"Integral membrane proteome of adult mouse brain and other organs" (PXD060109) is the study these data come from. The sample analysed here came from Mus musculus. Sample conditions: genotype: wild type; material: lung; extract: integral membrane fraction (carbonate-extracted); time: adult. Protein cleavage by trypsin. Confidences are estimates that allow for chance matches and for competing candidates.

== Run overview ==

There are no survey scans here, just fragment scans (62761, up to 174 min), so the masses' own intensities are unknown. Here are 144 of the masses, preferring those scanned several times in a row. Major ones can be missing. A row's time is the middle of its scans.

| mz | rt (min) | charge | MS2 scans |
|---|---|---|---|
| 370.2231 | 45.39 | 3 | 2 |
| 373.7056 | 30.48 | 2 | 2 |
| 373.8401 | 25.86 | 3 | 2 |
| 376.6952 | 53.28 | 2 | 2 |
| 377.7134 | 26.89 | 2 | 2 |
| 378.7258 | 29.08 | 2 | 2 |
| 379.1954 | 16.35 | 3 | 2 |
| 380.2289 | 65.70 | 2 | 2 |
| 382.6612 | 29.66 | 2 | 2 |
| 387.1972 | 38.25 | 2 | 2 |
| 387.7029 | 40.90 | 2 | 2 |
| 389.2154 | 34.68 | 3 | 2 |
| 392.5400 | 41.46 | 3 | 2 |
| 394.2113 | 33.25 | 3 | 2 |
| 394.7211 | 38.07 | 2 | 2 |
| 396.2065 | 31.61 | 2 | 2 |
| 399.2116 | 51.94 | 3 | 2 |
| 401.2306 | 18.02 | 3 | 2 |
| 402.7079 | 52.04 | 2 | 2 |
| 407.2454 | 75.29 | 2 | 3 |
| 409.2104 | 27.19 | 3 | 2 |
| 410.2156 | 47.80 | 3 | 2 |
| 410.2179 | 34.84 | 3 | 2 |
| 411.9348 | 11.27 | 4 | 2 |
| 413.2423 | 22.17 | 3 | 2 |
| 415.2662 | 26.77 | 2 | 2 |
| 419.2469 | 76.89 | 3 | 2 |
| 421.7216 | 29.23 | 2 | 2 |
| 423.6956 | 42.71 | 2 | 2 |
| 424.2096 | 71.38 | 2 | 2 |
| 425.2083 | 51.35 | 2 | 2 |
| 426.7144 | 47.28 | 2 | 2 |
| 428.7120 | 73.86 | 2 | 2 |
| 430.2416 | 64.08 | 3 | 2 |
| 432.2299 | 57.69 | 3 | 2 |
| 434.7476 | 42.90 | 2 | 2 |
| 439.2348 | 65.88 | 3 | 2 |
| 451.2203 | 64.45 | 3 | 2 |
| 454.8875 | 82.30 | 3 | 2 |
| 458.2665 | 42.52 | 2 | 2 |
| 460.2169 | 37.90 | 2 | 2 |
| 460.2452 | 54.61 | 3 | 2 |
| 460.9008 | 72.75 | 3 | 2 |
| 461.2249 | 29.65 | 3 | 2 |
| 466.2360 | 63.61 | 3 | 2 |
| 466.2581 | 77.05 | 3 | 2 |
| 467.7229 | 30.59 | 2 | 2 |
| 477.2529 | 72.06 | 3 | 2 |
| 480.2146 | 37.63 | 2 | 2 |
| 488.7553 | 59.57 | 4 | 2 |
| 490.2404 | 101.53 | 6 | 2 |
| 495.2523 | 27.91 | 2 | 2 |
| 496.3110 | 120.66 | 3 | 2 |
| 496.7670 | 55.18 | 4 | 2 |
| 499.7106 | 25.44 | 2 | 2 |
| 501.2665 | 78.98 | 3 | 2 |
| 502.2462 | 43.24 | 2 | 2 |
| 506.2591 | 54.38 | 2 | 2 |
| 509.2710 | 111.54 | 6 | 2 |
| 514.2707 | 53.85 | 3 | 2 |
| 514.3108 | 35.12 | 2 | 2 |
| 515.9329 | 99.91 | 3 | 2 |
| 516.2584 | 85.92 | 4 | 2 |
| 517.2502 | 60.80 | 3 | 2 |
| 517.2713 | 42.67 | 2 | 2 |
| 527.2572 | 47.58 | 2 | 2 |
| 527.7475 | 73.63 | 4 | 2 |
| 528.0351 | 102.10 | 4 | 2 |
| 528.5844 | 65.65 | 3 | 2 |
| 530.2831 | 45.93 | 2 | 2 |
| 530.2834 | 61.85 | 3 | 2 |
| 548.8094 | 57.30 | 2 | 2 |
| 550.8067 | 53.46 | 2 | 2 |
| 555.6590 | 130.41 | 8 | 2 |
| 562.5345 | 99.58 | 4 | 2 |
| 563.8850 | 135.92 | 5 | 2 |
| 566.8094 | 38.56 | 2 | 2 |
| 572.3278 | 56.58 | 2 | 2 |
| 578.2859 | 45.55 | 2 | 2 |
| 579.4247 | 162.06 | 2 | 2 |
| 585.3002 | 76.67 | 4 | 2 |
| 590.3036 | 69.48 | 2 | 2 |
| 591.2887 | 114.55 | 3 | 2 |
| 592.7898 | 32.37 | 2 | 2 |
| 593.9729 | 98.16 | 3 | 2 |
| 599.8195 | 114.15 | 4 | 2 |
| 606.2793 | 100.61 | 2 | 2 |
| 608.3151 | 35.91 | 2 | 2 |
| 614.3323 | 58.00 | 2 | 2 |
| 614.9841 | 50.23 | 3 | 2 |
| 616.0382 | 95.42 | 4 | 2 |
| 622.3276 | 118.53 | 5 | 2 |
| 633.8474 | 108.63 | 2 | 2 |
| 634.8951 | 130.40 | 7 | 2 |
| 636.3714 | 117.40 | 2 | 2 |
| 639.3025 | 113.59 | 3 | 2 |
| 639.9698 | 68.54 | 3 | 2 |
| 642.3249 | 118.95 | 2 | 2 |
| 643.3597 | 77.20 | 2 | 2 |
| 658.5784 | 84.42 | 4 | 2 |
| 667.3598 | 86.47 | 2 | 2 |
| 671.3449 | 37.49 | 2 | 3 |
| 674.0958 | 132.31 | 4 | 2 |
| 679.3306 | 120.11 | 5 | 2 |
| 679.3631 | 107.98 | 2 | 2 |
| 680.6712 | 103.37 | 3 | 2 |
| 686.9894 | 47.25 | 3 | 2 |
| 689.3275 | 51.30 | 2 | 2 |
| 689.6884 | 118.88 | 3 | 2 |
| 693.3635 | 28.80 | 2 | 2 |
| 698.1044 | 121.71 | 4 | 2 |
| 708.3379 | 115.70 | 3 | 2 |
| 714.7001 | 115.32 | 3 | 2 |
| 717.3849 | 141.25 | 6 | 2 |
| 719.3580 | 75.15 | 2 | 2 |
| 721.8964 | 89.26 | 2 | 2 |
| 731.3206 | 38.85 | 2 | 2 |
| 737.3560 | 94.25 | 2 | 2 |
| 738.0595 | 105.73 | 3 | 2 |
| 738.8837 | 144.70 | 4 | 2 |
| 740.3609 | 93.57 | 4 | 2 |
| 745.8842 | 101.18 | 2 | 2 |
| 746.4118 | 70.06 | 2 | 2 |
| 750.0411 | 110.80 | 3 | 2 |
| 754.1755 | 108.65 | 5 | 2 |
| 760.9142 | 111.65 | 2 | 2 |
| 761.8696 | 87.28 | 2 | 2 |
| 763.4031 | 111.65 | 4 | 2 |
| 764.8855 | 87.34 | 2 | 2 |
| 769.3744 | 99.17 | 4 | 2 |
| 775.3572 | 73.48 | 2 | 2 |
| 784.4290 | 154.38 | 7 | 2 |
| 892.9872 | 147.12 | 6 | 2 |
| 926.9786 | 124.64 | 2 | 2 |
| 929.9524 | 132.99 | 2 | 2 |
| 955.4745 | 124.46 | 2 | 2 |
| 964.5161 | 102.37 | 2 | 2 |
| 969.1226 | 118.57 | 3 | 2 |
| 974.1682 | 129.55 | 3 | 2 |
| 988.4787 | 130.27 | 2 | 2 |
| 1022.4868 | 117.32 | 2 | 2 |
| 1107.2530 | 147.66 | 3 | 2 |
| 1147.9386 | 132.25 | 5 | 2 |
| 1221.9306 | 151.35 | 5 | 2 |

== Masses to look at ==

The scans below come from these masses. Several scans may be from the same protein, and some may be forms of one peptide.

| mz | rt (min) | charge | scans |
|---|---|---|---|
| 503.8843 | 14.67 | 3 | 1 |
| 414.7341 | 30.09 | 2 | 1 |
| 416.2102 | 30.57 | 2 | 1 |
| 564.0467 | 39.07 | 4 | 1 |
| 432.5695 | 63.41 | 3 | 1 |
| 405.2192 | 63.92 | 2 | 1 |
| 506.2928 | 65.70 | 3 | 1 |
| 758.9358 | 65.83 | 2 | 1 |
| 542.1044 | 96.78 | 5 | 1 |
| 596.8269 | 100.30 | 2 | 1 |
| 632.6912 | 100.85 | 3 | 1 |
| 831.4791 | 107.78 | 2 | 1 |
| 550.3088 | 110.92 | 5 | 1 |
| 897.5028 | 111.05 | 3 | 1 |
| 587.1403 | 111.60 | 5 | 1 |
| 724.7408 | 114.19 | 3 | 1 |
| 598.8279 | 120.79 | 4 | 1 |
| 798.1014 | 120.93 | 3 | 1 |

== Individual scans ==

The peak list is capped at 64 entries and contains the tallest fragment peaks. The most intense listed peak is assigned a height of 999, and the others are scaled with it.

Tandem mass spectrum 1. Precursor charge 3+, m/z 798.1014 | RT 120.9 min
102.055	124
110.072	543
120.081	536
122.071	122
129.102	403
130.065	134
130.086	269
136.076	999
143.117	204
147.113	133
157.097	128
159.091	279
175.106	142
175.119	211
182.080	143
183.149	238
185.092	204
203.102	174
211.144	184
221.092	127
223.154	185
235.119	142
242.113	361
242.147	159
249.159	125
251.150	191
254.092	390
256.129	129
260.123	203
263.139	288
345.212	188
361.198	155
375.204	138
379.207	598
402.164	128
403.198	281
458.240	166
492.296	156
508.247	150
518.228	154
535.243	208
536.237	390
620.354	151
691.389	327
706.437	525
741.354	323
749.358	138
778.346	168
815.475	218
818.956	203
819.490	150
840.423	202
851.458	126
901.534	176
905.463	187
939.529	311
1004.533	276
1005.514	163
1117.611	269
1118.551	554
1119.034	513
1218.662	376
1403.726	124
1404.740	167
Fragment ions: 182.080 (y1 +Y), 402.164 (y3 +YG), 749.358 (y6 +PHI), 905.463 (y7 +R), 1004.533 (y8 +V), 1117.611 (y9 +L), 1218.662 (y10 +T), 1404.740 (y11 +W), 851.458 (y14(2+) +PLS), 242.147 (b2 +LQ), 379.207 (b3 +H), 492.296 (b4 +I), 620.354 (b5 +Q), 691.389 (b6 +A), 901.534 (b8 +PL), 939.529 (b16(2+)), 221.092 (y2-H2O), 361.198 (b3-H2O), 110.072 (imm H), 136.076 (imm Y), 159.091 (imm W)
Hits:
* LQHIQAPLSWTLVRPHIYGY, very strong
Protein: Methyltransferase like 7A1 (Tmt1a, Q8C6B0)

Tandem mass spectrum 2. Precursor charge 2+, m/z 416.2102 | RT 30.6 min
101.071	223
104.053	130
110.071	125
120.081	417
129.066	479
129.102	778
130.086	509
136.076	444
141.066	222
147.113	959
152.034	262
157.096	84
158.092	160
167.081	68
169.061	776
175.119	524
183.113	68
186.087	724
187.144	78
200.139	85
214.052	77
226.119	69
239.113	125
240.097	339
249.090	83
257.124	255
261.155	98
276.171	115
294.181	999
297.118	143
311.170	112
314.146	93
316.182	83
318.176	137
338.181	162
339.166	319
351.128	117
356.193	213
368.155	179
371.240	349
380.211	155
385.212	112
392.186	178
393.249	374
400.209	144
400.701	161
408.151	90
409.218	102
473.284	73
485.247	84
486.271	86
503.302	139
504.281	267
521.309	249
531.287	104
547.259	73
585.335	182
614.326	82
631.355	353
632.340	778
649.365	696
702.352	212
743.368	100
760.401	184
Fragment ions: no assignments
Hits: no reliable match

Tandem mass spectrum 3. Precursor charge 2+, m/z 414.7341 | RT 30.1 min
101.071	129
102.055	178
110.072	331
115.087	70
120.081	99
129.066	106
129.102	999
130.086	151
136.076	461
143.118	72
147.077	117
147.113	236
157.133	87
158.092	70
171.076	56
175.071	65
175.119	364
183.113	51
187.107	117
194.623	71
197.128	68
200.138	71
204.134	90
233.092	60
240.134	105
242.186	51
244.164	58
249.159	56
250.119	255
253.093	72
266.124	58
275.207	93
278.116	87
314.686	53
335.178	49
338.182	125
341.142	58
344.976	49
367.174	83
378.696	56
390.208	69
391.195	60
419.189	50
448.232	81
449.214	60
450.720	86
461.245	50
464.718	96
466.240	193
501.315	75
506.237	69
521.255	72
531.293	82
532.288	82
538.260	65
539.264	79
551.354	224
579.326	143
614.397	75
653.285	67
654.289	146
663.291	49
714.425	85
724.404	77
Fragment ions: no assignments
Hits: unassigned

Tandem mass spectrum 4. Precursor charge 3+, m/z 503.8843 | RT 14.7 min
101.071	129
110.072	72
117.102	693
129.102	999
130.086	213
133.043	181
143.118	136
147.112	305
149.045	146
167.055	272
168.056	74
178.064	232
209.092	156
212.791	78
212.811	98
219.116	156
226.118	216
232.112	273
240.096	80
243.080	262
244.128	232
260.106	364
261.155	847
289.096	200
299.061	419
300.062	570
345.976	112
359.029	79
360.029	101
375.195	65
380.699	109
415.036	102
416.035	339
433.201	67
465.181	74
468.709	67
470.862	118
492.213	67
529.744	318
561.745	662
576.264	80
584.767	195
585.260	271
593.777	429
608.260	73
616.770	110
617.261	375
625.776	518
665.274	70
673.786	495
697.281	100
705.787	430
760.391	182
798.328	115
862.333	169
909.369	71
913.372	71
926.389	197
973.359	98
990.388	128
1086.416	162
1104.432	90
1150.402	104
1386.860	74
Fragment ions: 147.112 (y1 +K), 261.155 (y2 +N), 433.201 (y4 +GD), 468.709 (y8(2+)), 561.745 (y10(2+) +GE), 625.776 (y11(2+) +Q), 705.787 (y12(2+) +C(+57.02)), 470.862 (y12(3+)), 260.106 (b2 +VC(+57.02)), 129.102 (y1-H2O), 130.086 (y1-NH3), 244.128 (y2-NH3), 529.744 (y10-CH4SO(2+)), 593.777 (y11-CH4SO(2+)), 616.770 (y11-H2O(2+)), 617.261 (y11-NH3(2+)), 673.786 (y12-CH4SO(2+)), 697.281 (y12-NH3(2+)), 232.112 (a2), 101.071 (imm Q), 133.043 (imm C(cam))
Hits:
* VC(+57.02)QGEREM(+15.99)AGDNK, strong
Protein: Stress-70 protein, mitochondrial (Hspa9, P38647)

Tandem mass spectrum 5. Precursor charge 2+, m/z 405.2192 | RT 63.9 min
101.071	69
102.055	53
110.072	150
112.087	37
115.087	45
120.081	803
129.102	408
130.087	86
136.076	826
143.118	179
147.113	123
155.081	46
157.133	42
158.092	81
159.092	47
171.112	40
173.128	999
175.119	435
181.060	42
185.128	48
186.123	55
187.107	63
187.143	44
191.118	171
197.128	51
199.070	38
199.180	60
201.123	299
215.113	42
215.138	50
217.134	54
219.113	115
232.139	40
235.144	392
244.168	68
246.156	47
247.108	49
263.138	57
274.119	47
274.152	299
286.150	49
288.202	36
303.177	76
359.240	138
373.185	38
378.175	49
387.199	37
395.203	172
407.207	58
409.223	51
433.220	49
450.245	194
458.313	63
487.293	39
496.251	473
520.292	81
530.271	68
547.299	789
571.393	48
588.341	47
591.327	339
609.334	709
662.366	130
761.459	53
Fragment ions: 175.119 (y1 +R), 407.207 (y3 +MT), 520.292 (y4 +L), 591.327 (y5 +A), 662.366 (y6 +A), 219.113 (b2 +FA), 158.092 (y1-NH3), 191.118 (a2), 112.087 (imm R-NH3), 120.081 (imm F)
Hits:
* FAALMTR, very strong
Protein: Inward rectifier potassium channel 13 (Kcnj13, P86046)

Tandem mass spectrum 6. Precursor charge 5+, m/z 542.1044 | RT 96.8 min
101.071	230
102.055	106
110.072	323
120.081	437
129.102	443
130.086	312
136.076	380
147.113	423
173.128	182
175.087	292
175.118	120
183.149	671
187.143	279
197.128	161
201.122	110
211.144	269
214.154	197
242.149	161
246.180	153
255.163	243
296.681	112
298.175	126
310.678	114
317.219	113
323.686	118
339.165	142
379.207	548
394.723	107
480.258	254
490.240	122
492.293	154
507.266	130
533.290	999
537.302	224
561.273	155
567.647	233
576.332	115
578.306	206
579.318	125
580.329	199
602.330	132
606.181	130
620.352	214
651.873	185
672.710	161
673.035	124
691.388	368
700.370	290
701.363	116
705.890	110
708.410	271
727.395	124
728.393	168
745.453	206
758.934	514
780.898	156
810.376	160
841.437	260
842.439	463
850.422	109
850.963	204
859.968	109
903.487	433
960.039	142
Against scan 1, this peptide measures about 314.20 Da heavier. Recurring here: that scan's b2, b3, b4, b5 and b6.
Fragment ions: 147.113 (y1 +K), 246.180 (y2 +V), 317.219 (y3 +A), 537.302 (y5 +GY), 700.370 (y6 +Y), 602.330 (y10(2+)), 651.873 (y11(2+) +V), 708.410 (y12(2+) +L), 758.934 (y13(2+) +T), 859.968 (y14(2+) +W(+15.99)), 903.487 (y15(2+) +S), 960.039 (y16(2+) +L), 672.710 (y17(3+) +P), 242.149 (b2 +LQ), 379.207 (b3 +H), 492.293 (b4 +I), 620.352 (b5 +Q), 310.678 (b5(2+)), 691.388 (b6 +A), 394.723 (b7(2+) +P), 129.102 (y1-H2O), 130.086 (y1-NH3), 850.963 (y14-H2O(2+)), 214.154 (a2), 173.128 (int(LS-CO)), 183.149 (int(PL-CO)), 201.122 (int(LS)), 211.144 (int(PL)), 298.175 (int(PLS)), 507.266 (int(QHIQ)), 101.071 (imm Q), 110.072 (imm H), 136.076 (imm Y)
Hits:
* LQHIQAPLSW(+15.99)TLVRPHIYGYAVK, strong
Protein: Methyltransferase like 7A1 (Tmt1a, Q8C6B0)

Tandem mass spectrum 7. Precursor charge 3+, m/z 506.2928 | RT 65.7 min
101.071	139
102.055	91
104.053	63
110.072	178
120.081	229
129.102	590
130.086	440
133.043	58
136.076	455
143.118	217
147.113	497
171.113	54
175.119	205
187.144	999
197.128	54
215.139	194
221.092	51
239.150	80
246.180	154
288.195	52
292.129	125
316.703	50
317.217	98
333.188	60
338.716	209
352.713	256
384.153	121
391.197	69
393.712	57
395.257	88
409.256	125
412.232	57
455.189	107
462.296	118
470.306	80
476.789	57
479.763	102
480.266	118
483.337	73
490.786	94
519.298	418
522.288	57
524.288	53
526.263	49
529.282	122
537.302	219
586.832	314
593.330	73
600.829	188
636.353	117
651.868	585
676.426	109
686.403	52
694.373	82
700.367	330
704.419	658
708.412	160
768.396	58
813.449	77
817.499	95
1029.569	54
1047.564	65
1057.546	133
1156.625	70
Compared with scan 6, the neutral mass is about 1189.63 Da lighter. Shared peaks include scan 6's y1, y2, y3, y5, y6, y11(2+) and y12(2+).
Fragment ions: 147.113 (y1 +K), 246.180 (y2 +V), 317.217 (y3 +A), 537.302 (y5 +GY), 700.367 (y6 +Y), 813.449 (y7 +I), 1047.564 (y9 +PH), 524.288 (y9(2+)), 651.868 (y11(2+) +VR), 708.412 (y12(2+) +L), 215.139 (b2 +TL), 470.306 (b4 +VR), 704.419 (b6 +PH), 352.713 (b6(2+)), 817.499 (b7 +I), 409.256 (b7(2+)), 490.786 (b8(2+) +Y), 519.298 (b9(2+) +G), 600.829 (b10(2+) +Y), 636.353 (b11(2+) +A), 129.102 (y1-H2O), 130.086 (y1-NH3), 197.128 (b2-H2O), 686.403 (b6-H2O), 187.144 (a2), 676.426 (a6), 143.118 (int(AV-CO)), 171.113 (int(AV)), 221.092 (int(YG)), 292.129 (int(GYA)), 384.153 (int(YGY)), 391.197 (int(GYAV)), 455.189 (int(YGYA)), 110.072 (imm H), 136.076 (imm Y)
Hits:
* TLVRPHIYGYAVK, very strong
Protein: Methyltransferase like 7A1 (Tmt1a, Q8C6B0)

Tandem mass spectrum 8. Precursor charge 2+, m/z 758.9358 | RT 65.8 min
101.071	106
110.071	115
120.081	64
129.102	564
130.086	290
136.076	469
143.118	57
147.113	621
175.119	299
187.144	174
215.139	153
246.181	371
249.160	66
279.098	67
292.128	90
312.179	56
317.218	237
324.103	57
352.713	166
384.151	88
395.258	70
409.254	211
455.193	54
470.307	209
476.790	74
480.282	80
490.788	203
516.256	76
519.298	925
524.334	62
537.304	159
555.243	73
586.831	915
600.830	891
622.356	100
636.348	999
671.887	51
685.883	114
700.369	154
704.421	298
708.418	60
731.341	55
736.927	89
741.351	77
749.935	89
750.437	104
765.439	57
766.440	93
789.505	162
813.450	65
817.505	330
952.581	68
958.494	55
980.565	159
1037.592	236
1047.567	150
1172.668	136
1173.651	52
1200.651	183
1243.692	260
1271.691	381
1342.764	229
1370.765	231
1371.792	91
Same neutral mass as scan 7, at another charge and at about the same time. Recurring here: that scan's y1, y2, y3, y5, y6, y7, y9 and y12(2+).
Fragment ions: 147.113 (y1 +K), 246.181 (y2 +V), 317.218 (y3 +A), 480.282 (y4 +Y), 537.304 (y5 +G), 700.369 (y6 +Y), 813.450 (y7 +I), 1047.567 (y9 +PH), 708.418 (y12(2+) +LVR), 215.139 (b2 +TL), 470.307 (b4 +VR), 704.421 (b6 +PH), 352.713 (b6(2+)), 817.505 (b7 +I), 409.254 (b7(2+)), 980.565 (b8 +Y), 490.788 (b8(2+)), 1037.592 (b9 +G), 519.298 (b9(2+)), 1200.651 (b10 +Y), 600.830 (b10(2+)), 1271.691 (b11 +A), 636.348 (b11(2+)), 1370.765 (b12 +V), 685.883 (b12(2+)), 129.102 (y1-H2O), 130.086 (y1-NH3), 187.144 (a2), 789.505 (a7), 1243.692 (a11), 1342.764 (a12), 749.935 (precursor-H2O(2+)), 292.128 (int(GYA)), 455.193 (int(YGYA)), 110.071 (imm H), 136.076 (imm Y), 750.437 (precursor-H2O(2+) M+1)
Hits:
* TLVRPHIYGYAVK, very strong
Protein: Methyltransferase like 7A1 (Tmt1a, Q8C6B0)

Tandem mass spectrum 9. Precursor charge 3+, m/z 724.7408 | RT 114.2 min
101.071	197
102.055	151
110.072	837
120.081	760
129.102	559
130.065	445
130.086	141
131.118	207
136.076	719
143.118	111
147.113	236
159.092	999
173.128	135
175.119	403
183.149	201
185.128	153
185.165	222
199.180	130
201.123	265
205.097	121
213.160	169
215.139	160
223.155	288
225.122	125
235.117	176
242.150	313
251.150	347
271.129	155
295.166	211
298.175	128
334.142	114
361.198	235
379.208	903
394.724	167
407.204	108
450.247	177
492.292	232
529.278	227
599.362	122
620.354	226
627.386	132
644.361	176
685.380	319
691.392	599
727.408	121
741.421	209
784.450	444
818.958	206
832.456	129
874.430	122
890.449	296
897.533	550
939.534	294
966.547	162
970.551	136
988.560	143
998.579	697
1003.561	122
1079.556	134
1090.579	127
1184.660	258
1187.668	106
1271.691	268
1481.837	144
Against scan 1, this peptide measures about 220.08 Da lighter. The peaks in common include scan 1's b2, b3, b4, b5, b6 and b16(2+). Shifted by that mass: scan 1's y6 to 529.278 (y4 here), y7 to 685.380 (y5 here), y8 to 784.450 (y6 here), y9 to 897.533 (y7 here), y10 to 998.579 (y8 here).
Fragment ions: 295.166 (y2 +IY), 529.278 (y4 +PH), 685.380 (y5 +R), 784.450 (y6 +V), 897.533 (y7 +L), 998.579 (y8 +T), 1184.660 (y9 +W), 1271.691 (y10 +S), 1481.837 (y12 +PL), 741.421 (y12(2+)), 644.361 (y16(3+)), 242.150 (b2 +LQ), 379.208 (b3 +H), 492.292 (b4 +I), 620.354 (b5 +Q), 691.392 (b6 +A), 394.724 (b7(2+) +P), 988.560 (b9 +LS), 939.534 (b16(2+)), 832.456 (y14-NH3(2+)), 225.122 (b2-NH3), 361.198 (b3-H2O), 970.551 (b9-H2O), 173.128 (int(LS-CO)), 185.165 (int(LV-CO)), 201.123 (int(LS)), 213.160 (int(LV)), 215.139 (int(TL)), 223.155 (int(HI-CO)), 251.150 (int(HI)), 298.175 (int(PLS)), 450.247 (int(HIQA)), 101.071 (imm Q), 110.072 (imm H), 136.076 (imm Y), 159.092 (imm W)
Hits:
* LQHIQAPLSWTLVRPHIY, very strong
Protein: Methyltransferase like 7A1 (Tmt1a, Q8C6B0)

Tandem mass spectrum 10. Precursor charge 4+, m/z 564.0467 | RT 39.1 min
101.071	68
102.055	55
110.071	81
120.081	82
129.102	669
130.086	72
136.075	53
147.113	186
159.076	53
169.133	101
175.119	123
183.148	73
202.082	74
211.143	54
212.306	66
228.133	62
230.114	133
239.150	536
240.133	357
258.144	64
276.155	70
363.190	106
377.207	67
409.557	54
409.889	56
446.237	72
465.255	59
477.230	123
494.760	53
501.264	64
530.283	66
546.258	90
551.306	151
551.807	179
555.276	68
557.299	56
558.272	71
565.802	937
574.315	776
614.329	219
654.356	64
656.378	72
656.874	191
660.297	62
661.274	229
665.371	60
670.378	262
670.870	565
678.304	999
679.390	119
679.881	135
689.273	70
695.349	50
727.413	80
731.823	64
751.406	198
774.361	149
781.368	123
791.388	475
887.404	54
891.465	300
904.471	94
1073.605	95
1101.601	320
Fragment ions: no assignments
Hits: not identified

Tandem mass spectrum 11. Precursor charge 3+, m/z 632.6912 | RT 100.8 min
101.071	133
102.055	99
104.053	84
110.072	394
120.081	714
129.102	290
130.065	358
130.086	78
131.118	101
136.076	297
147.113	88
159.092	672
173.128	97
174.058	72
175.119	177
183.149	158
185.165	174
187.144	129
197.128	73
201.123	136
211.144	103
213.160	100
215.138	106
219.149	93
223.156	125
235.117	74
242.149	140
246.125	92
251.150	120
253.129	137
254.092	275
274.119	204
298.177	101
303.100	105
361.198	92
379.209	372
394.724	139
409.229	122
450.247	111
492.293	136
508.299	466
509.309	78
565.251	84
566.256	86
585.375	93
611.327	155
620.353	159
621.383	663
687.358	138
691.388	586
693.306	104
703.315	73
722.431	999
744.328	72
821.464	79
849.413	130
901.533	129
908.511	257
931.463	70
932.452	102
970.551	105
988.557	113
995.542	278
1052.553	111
Compared with scan 9, this peptide measures about 276.15 Da lighter. The peaks in common include that scan's b2, b3, b4, b5, b6, b7(2+) and b9. Moved by the same mass: that scan's y4 to 253.129 (y2 here), y5 to 409.229 (y3 here), y6 to 508.299 (y4 here), y7 to 621.383 (y5 here), y8 to 722.431 (y6 here).
Fragment ions: 253.129 (y2 +PH), 409.229 (y3 +R), 508.299 (y4 +V), 621.383 (y5 +L), 722.431 (y6 +T), 908.511 (y7 +W), 995.542 (y8 +S), 242.149 (b2 +LQ), 379.209 (b3 +H), 492.293 (b4 +I), 620.353 (b5 +Q), 691.388 (b6 +A), 394.724 (b7(2+) +P), 901.533 (b8 +L), 988.557 (b9 +S), 235.117 (y2-H2O), 361.198 (b3-H2O), 970.551 (b9-H2O), 173.128 (int(LS-CO)), 183.149 (int(PL-CO)), 185.165 (int(LV-CO)), 187.144 (int(TL-CO)), 197.128 (int(TL-H2O)), 201.123 (int(LS)), 211.144 (int(PL)), 213.160 (int(LV)), 215.138 (int(TL)), 223.156 (int(HI-CO)), 246.125 (int(SW-CO)), 251.150 (int(HI)), 274.119 (int(SW)), 298.177 (int(PLS)), 450.247 (int(HIQA)), 101.071 (imm Q), 110.072 (imm H), 159.092 (imm W)
Hits:
* LQHIQAPLSWTLVRPH, very strong
Protein: Methyltransferase like 7A1 (Tmt1a, Q8C6B0)

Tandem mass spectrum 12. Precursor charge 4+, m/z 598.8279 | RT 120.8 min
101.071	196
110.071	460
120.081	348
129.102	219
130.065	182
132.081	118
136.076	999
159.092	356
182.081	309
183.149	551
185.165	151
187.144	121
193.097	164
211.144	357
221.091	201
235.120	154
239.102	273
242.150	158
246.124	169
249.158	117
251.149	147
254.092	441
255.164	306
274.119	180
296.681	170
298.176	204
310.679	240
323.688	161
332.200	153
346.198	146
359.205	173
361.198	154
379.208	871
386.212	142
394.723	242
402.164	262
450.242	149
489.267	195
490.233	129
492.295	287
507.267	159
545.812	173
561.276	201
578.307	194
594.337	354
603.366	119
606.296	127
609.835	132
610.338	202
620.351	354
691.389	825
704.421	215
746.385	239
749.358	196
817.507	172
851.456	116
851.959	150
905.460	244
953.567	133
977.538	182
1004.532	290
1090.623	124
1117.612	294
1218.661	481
The same neutral mass as scan 1, at another charge and at about the same time. Shared peaks include scan 1's y1, y3, y6, y7, y8, y9, y10 and y14(2+).
Fragment ions: 182.081 (y1 +Y), 239.102 (y2 +G), 402.164 (y3 +Y), 749.358 (y6 +PHI), 905.460 (y7 +R), 1004.532 (y8 +V), 1117.612 (y9 +L), 1218.661 (y10 +T), 609.835 (y10(2+)), 746.385 (y12(2+) +SW), 851.456 (y14(2+) +PL), 242.150 (b2 +LQ), 379.208 (b3 +H), 492.295 (b4 +I), 620.351 (b5 +Q), 310.679 (b5(2+)), 691.389 (b6 +A), 346.198 (b6(2+)), 394.723 (b7(2+) +P), 221.091 (y2-H2O), 361.198 (b3-H2O), 386.212 (b7-NH3(2+)), 183.149 (int(PL-CO)), 211.144 (int(PL)), 235.120 (int(PH)), 246.124 (int(SW-CO)), 251.149 (int(HI)), 274.119 (int(SW)), 298.176 (int(PLS)), 450.242 (int(HIQA)), 507.267 (int(QHIQ)), 101.071 (imm Q), 110.071 (imm H), 136.076 (imm Y), 159.092 (imm W), 851.959 (y14(2+) M+1)
Hits:
* LQHIQAPLSWTLVRPHIYGY, very strong
Protein: Methyltransferase like 7A1 (Tmt1a, Q8C6B0)

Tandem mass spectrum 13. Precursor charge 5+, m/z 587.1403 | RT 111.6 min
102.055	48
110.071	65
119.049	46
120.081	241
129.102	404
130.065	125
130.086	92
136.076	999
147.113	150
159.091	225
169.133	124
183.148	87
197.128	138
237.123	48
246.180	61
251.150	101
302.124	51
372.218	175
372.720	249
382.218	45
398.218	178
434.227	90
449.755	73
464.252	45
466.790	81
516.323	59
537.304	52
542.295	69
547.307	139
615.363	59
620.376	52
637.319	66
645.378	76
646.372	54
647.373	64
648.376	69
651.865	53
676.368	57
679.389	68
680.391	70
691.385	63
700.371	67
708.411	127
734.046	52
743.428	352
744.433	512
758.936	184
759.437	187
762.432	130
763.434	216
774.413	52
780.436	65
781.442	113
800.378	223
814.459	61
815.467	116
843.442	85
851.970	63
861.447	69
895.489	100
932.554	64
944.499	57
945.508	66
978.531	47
Relative to scan 8, this peptide measures about 1414.81 Da heavier. The peaks in common include scan 8's y1, y2, y5 and y6.
Fragment ions: 147.113 (y1 +K), 246.180 (y2 +V), 537.304 (y5 +GYA), 700.371 (y6 +Y), 651.865 (y11(2+)), 851.970 (y14(2+) +WTL), 895.489 (y15(2+) +S), 620.376 (b5), 932.554 (b8 +IQA), 466.790 (b8(2+)), 615.363 (b11(2+) +PLS), 708.411 (b12(2+) +W), 758.936 (b13(2+) +T), 815.467 (b14(2+) +L), 129.102 (y1-H2O), 130.086 (y1-NH3), 169.133 (b3-H2O(2+)), 110.071 (imm H), 136.076 (imm Y), 159.091 (imm W), 759.437 (b13(2+) M+1)
Hits:
* LKLQHIQAPLSWTLVRPHIYGYAVK, strong
Protein: Methyltransferase like 7A1 (Tmt1a, Q8C6B0)
Probably mixed in: IHFPLATYAPVISAEK [z=3] - 251.150 (b2), 398.218 (b3), 547.307 (y5), 646.372 (y6), 679.389 (b6), 743.428 (y7), 780.436 (b7), 814.459 (y8)

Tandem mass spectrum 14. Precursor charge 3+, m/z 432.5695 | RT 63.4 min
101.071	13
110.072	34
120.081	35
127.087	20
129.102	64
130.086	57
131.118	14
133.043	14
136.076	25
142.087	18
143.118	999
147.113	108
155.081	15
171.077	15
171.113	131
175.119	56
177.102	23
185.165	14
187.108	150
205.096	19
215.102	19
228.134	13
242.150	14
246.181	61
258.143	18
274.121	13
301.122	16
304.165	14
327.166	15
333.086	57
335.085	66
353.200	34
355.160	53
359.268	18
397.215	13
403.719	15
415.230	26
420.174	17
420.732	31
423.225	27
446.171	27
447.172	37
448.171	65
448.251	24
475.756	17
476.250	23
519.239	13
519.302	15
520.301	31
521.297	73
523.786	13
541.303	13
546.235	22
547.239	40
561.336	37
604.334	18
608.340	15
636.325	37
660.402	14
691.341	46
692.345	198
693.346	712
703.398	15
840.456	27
Fragment ions: 147.113 (y1 +K), 604.334 (y5), 703.398 (y6 +V), 840.456 (y7 +H), 420.732 (y7(2+)), 541.303 (y9(2+) +LQ), 215.102 (b2 +DV), 129.102 (y1-H2O), 130.086 (y1-NH3), 258.143 (y2-NH3), 475.756 (y8-H2O(2+)), 476.250 (y8-NH3(2+)), 187.108 (a2), 101.071 (imm Q), 110.072 (imm H)
Hits:
* DVLQHVDTIQK, strong
Protein: Monoglyceride lipase (Mgll, O35678)

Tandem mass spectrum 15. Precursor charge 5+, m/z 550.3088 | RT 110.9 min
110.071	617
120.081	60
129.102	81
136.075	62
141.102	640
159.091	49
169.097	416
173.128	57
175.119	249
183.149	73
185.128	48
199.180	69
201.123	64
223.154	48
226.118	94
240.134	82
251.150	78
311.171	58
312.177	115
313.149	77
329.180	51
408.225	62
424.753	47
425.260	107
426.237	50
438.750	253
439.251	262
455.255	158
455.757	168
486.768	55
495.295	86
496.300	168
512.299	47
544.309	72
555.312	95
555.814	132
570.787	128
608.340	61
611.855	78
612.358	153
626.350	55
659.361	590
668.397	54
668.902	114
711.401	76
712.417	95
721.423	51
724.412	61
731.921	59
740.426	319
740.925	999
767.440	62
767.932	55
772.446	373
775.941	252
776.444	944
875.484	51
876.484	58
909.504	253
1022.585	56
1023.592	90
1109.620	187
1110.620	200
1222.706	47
Fragment ions: no assignments
Hits: unidentified

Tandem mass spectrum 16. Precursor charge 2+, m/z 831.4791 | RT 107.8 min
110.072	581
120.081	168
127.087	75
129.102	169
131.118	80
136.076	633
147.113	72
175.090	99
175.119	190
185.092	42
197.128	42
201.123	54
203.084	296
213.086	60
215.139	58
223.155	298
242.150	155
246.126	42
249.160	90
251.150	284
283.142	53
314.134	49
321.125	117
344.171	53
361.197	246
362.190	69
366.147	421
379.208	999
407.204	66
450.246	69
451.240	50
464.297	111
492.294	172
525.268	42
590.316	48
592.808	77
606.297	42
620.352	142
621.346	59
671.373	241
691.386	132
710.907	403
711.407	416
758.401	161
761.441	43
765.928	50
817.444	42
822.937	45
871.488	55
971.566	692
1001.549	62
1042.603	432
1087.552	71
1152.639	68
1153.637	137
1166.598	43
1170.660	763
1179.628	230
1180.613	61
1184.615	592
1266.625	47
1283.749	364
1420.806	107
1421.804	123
Against scan 11, this peptide measures about 234.11 Da lighter. The peaks in common include scan 11's b2, b3, b4, b5 and b6. Moved by the same mass: that scan's y3 to 175.119 (y1 here).
Fragment ions: 175.119 (y1 +R), 971.566 (y8), 1042.603 (y9 +A), 1170.660 (y10 +Q), 1283.749 (y11 +I), 1420.806 (y12 +H), 710.907 (y12(2+)), 242.150 (b2 +LQ), 379.208 (b3 +H), 492.294 (b4 +I), 620.352 (b5 +Q), 691.386 (b6 +A), 1153.637 (y10-NH3), 765.928 (y13-H2O(2+)), 361.197 (b3-H2O), 464.297 (a4), 197.128 (int(TL-H2O)), 201.123 (int(LS)), 215.139 (int(TL)), 223.155 (int(HI-CO)), 251.150 (int(HI)), 450.246 (int(HIQA)), 110.072 (imm H), 711.407 (y12(2+) M+1), 1421.804 (y12 M+1)
Hits:
* LQHIQAPLSWTLVR, very strong
Protein: Methyltransferase like 7A1 (Tmt1a, Q8C6B0)

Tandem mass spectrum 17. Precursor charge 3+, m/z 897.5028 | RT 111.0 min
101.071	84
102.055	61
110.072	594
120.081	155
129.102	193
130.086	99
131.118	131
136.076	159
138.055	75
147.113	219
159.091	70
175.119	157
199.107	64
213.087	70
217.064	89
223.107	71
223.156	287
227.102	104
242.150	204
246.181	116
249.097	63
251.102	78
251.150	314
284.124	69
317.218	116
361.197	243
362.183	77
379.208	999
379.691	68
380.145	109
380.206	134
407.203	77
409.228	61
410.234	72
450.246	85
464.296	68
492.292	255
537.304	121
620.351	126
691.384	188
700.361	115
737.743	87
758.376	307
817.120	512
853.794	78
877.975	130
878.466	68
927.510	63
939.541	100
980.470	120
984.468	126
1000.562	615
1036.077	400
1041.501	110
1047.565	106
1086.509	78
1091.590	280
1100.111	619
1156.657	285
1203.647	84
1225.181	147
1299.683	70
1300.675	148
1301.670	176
Compared with scan 6, this peptide measures about 16.00 Da lighter. Recurring here: that scan's b4, b5, b6, y1, y2, y3, y5 and y6.
Fragment ions: 147.113 (y1 +K), 246.181 (y2 +V), 317.218 (y3 +A), 537.304 (y5 +GY), 700.361 (y6 +Y), 1047.565 (y9 +PHI), 1000.562 (y17(2+)), 1036.077 (y18(2+) +A), 1100.111 (y19(2+) +Q), 1156.657 (y20(2+) +I), 1225.181 (y21(2+) +H), 817.120 (y21(3+)), 242.150 (b2 +LQ), 379.208 (b3 +H), 492.292 (b4 +I), 620.351 (b5 +Q), 691.384 (b6 +A), 129.102 (y1-H2O), 130.086 (y1-NH3), 1091.590 (y19-NH3(2+)), 361.197 (b3-H2O), 362.183 (b3-NH3), 464.296 (a4), 223.156 (int(HI-CO)), 251.150 (int(HI)), 450.246 (int(HIQA)), 101.071 (imm Q), 110.072 (imm H), 136.076 (imm Y), 159.091 (imm W)
Hits:
* LQHIQAPLSWTLVRPHIYGYAVK, very strong
Protein: Methyltransferase like 7A1 (Tmt1a, Q8C6B0)

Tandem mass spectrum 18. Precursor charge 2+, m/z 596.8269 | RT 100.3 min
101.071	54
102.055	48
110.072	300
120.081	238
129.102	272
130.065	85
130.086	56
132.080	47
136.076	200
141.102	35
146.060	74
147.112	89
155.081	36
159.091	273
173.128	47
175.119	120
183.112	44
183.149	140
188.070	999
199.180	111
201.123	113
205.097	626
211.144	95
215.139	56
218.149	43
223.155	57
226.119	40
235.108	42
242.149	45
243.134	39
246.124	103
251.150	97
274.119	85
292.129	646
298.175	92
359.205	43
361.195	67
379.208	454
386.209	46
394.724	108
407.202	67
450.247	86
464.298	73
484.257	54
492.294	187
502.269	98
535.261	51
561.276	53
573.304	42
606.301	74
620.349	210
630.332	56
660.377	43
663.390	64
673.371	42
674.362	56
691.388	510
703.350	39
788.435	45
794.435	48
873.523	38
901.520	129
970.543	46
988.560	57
Compared with scan 16, the neutral mass is about 469.30 Da lighter. The peaks in common include that scan's b2, b3, b4, b5 and b6. Shifted by that mass: scan 16's y8 to 502.269 (y4 here), y9 to 573.304 (y5 here).
Fragment ions: 205.097 (y1 +W), 292.129 (y2 +S), 502.269 (y4 +PL), 573.304 (y5 +A), 242.149 (b2 +LQ), 379.208 (b3 +H), 492.294 (b4 +I), 620.349 (b5 +Q), 691.388 (b6 +A), 788.435 (b7 +P), 394.724 (b7(2+)), 901.520 (b8 +L), 988.560 (b9 +S), 274.119 (y2-H2O), 484.257 (y4-H2O), 361.195 (b3-H2O), 673.371 (b6-H2O), 674.362 (b6-NH3), 386.209 (b7-NH3(2+)), 970.543 (b9-H2O), 464.298 (a4), 663.390 (a6), 173.128 (int(LS-CO)), 183.112 (int(LS-H2O)), 183.149 (int(PL-CO)), 201.123 (int(LS)), 211.144 (int(PL)), 223.155 (int(HI-CO)), 251.150 (int(HI)), 298.175 (int(PLS)), 450.247 (int(HIQA)), 101.071 (imm Q), 110.072 (imm H), 159.091 (imm W)
Hits:
* LQHIQAPLSW, very strong
Protein: Methyltransferase like 7A1 (Tmt1a, Q8C6B0)

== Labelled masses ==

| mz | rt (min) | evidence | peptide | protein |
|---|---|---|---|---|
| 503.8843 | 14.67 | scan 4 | VC(+57.02)QGEREM(+15.99)AGDNK | Hspa9 |
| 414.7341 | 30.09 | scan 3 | unknown | - |
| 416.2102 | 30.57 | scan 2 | unknown | - |
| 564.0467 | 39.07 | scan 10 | unknown | - |
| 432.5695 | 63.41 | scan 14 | DVLQHVDTIQK | Mgll |
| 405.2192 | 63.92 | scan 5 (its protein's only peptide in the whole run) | FAALMTR | Kcnj13 (rests on one peptide) |
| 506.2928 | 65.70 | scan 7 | TLVRPHIYGYAVK | Tmt1a |
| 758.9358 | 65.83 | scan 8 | TLVRPHIYGYAVK | Tmt1a |
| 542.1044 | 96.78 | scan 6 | LQHIQAPLSW(+15.99)TLVRPHIYGYAVK | Tmt1a |
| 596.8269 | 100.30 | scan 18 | LQHIQAPLSW | Tmt1a |
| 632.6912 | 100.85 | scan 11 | LQHIQAPLSWTLVRPH | Tmt1a |
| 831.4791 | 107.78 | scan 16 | LQHIQAPLSWTLVR | Tmt1a |
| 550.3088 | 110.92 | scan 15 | unknown | - |
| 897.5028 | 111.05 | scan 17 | LQHIQAPLSWTLVRPHIYGYAVK | Tmt1a |
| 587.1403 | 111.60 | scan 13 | LKLQHIQAPLSWTLVRPHIYGYAVK | Tmt1a |
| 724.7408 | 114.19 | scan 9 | LQHIQAPLSWTLVRPHIY | Tmt1a |
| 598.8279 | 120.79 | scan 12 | LQHIQAPLSWTLVRPHIYGY | Tmt1a |
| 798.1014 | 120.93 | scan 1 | LQHIQAPLSWTLVRPHIYGY | Tmt1a |

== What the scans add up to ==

- Scans 1, 6, 7, 8, 9, 11, 12, 13, 16, 17 and 18: 8 peptides of Methyltransferase like 7A1 (Tmt1a, Q8C6B0). These scans cover residues 220-244 of its 244 residues.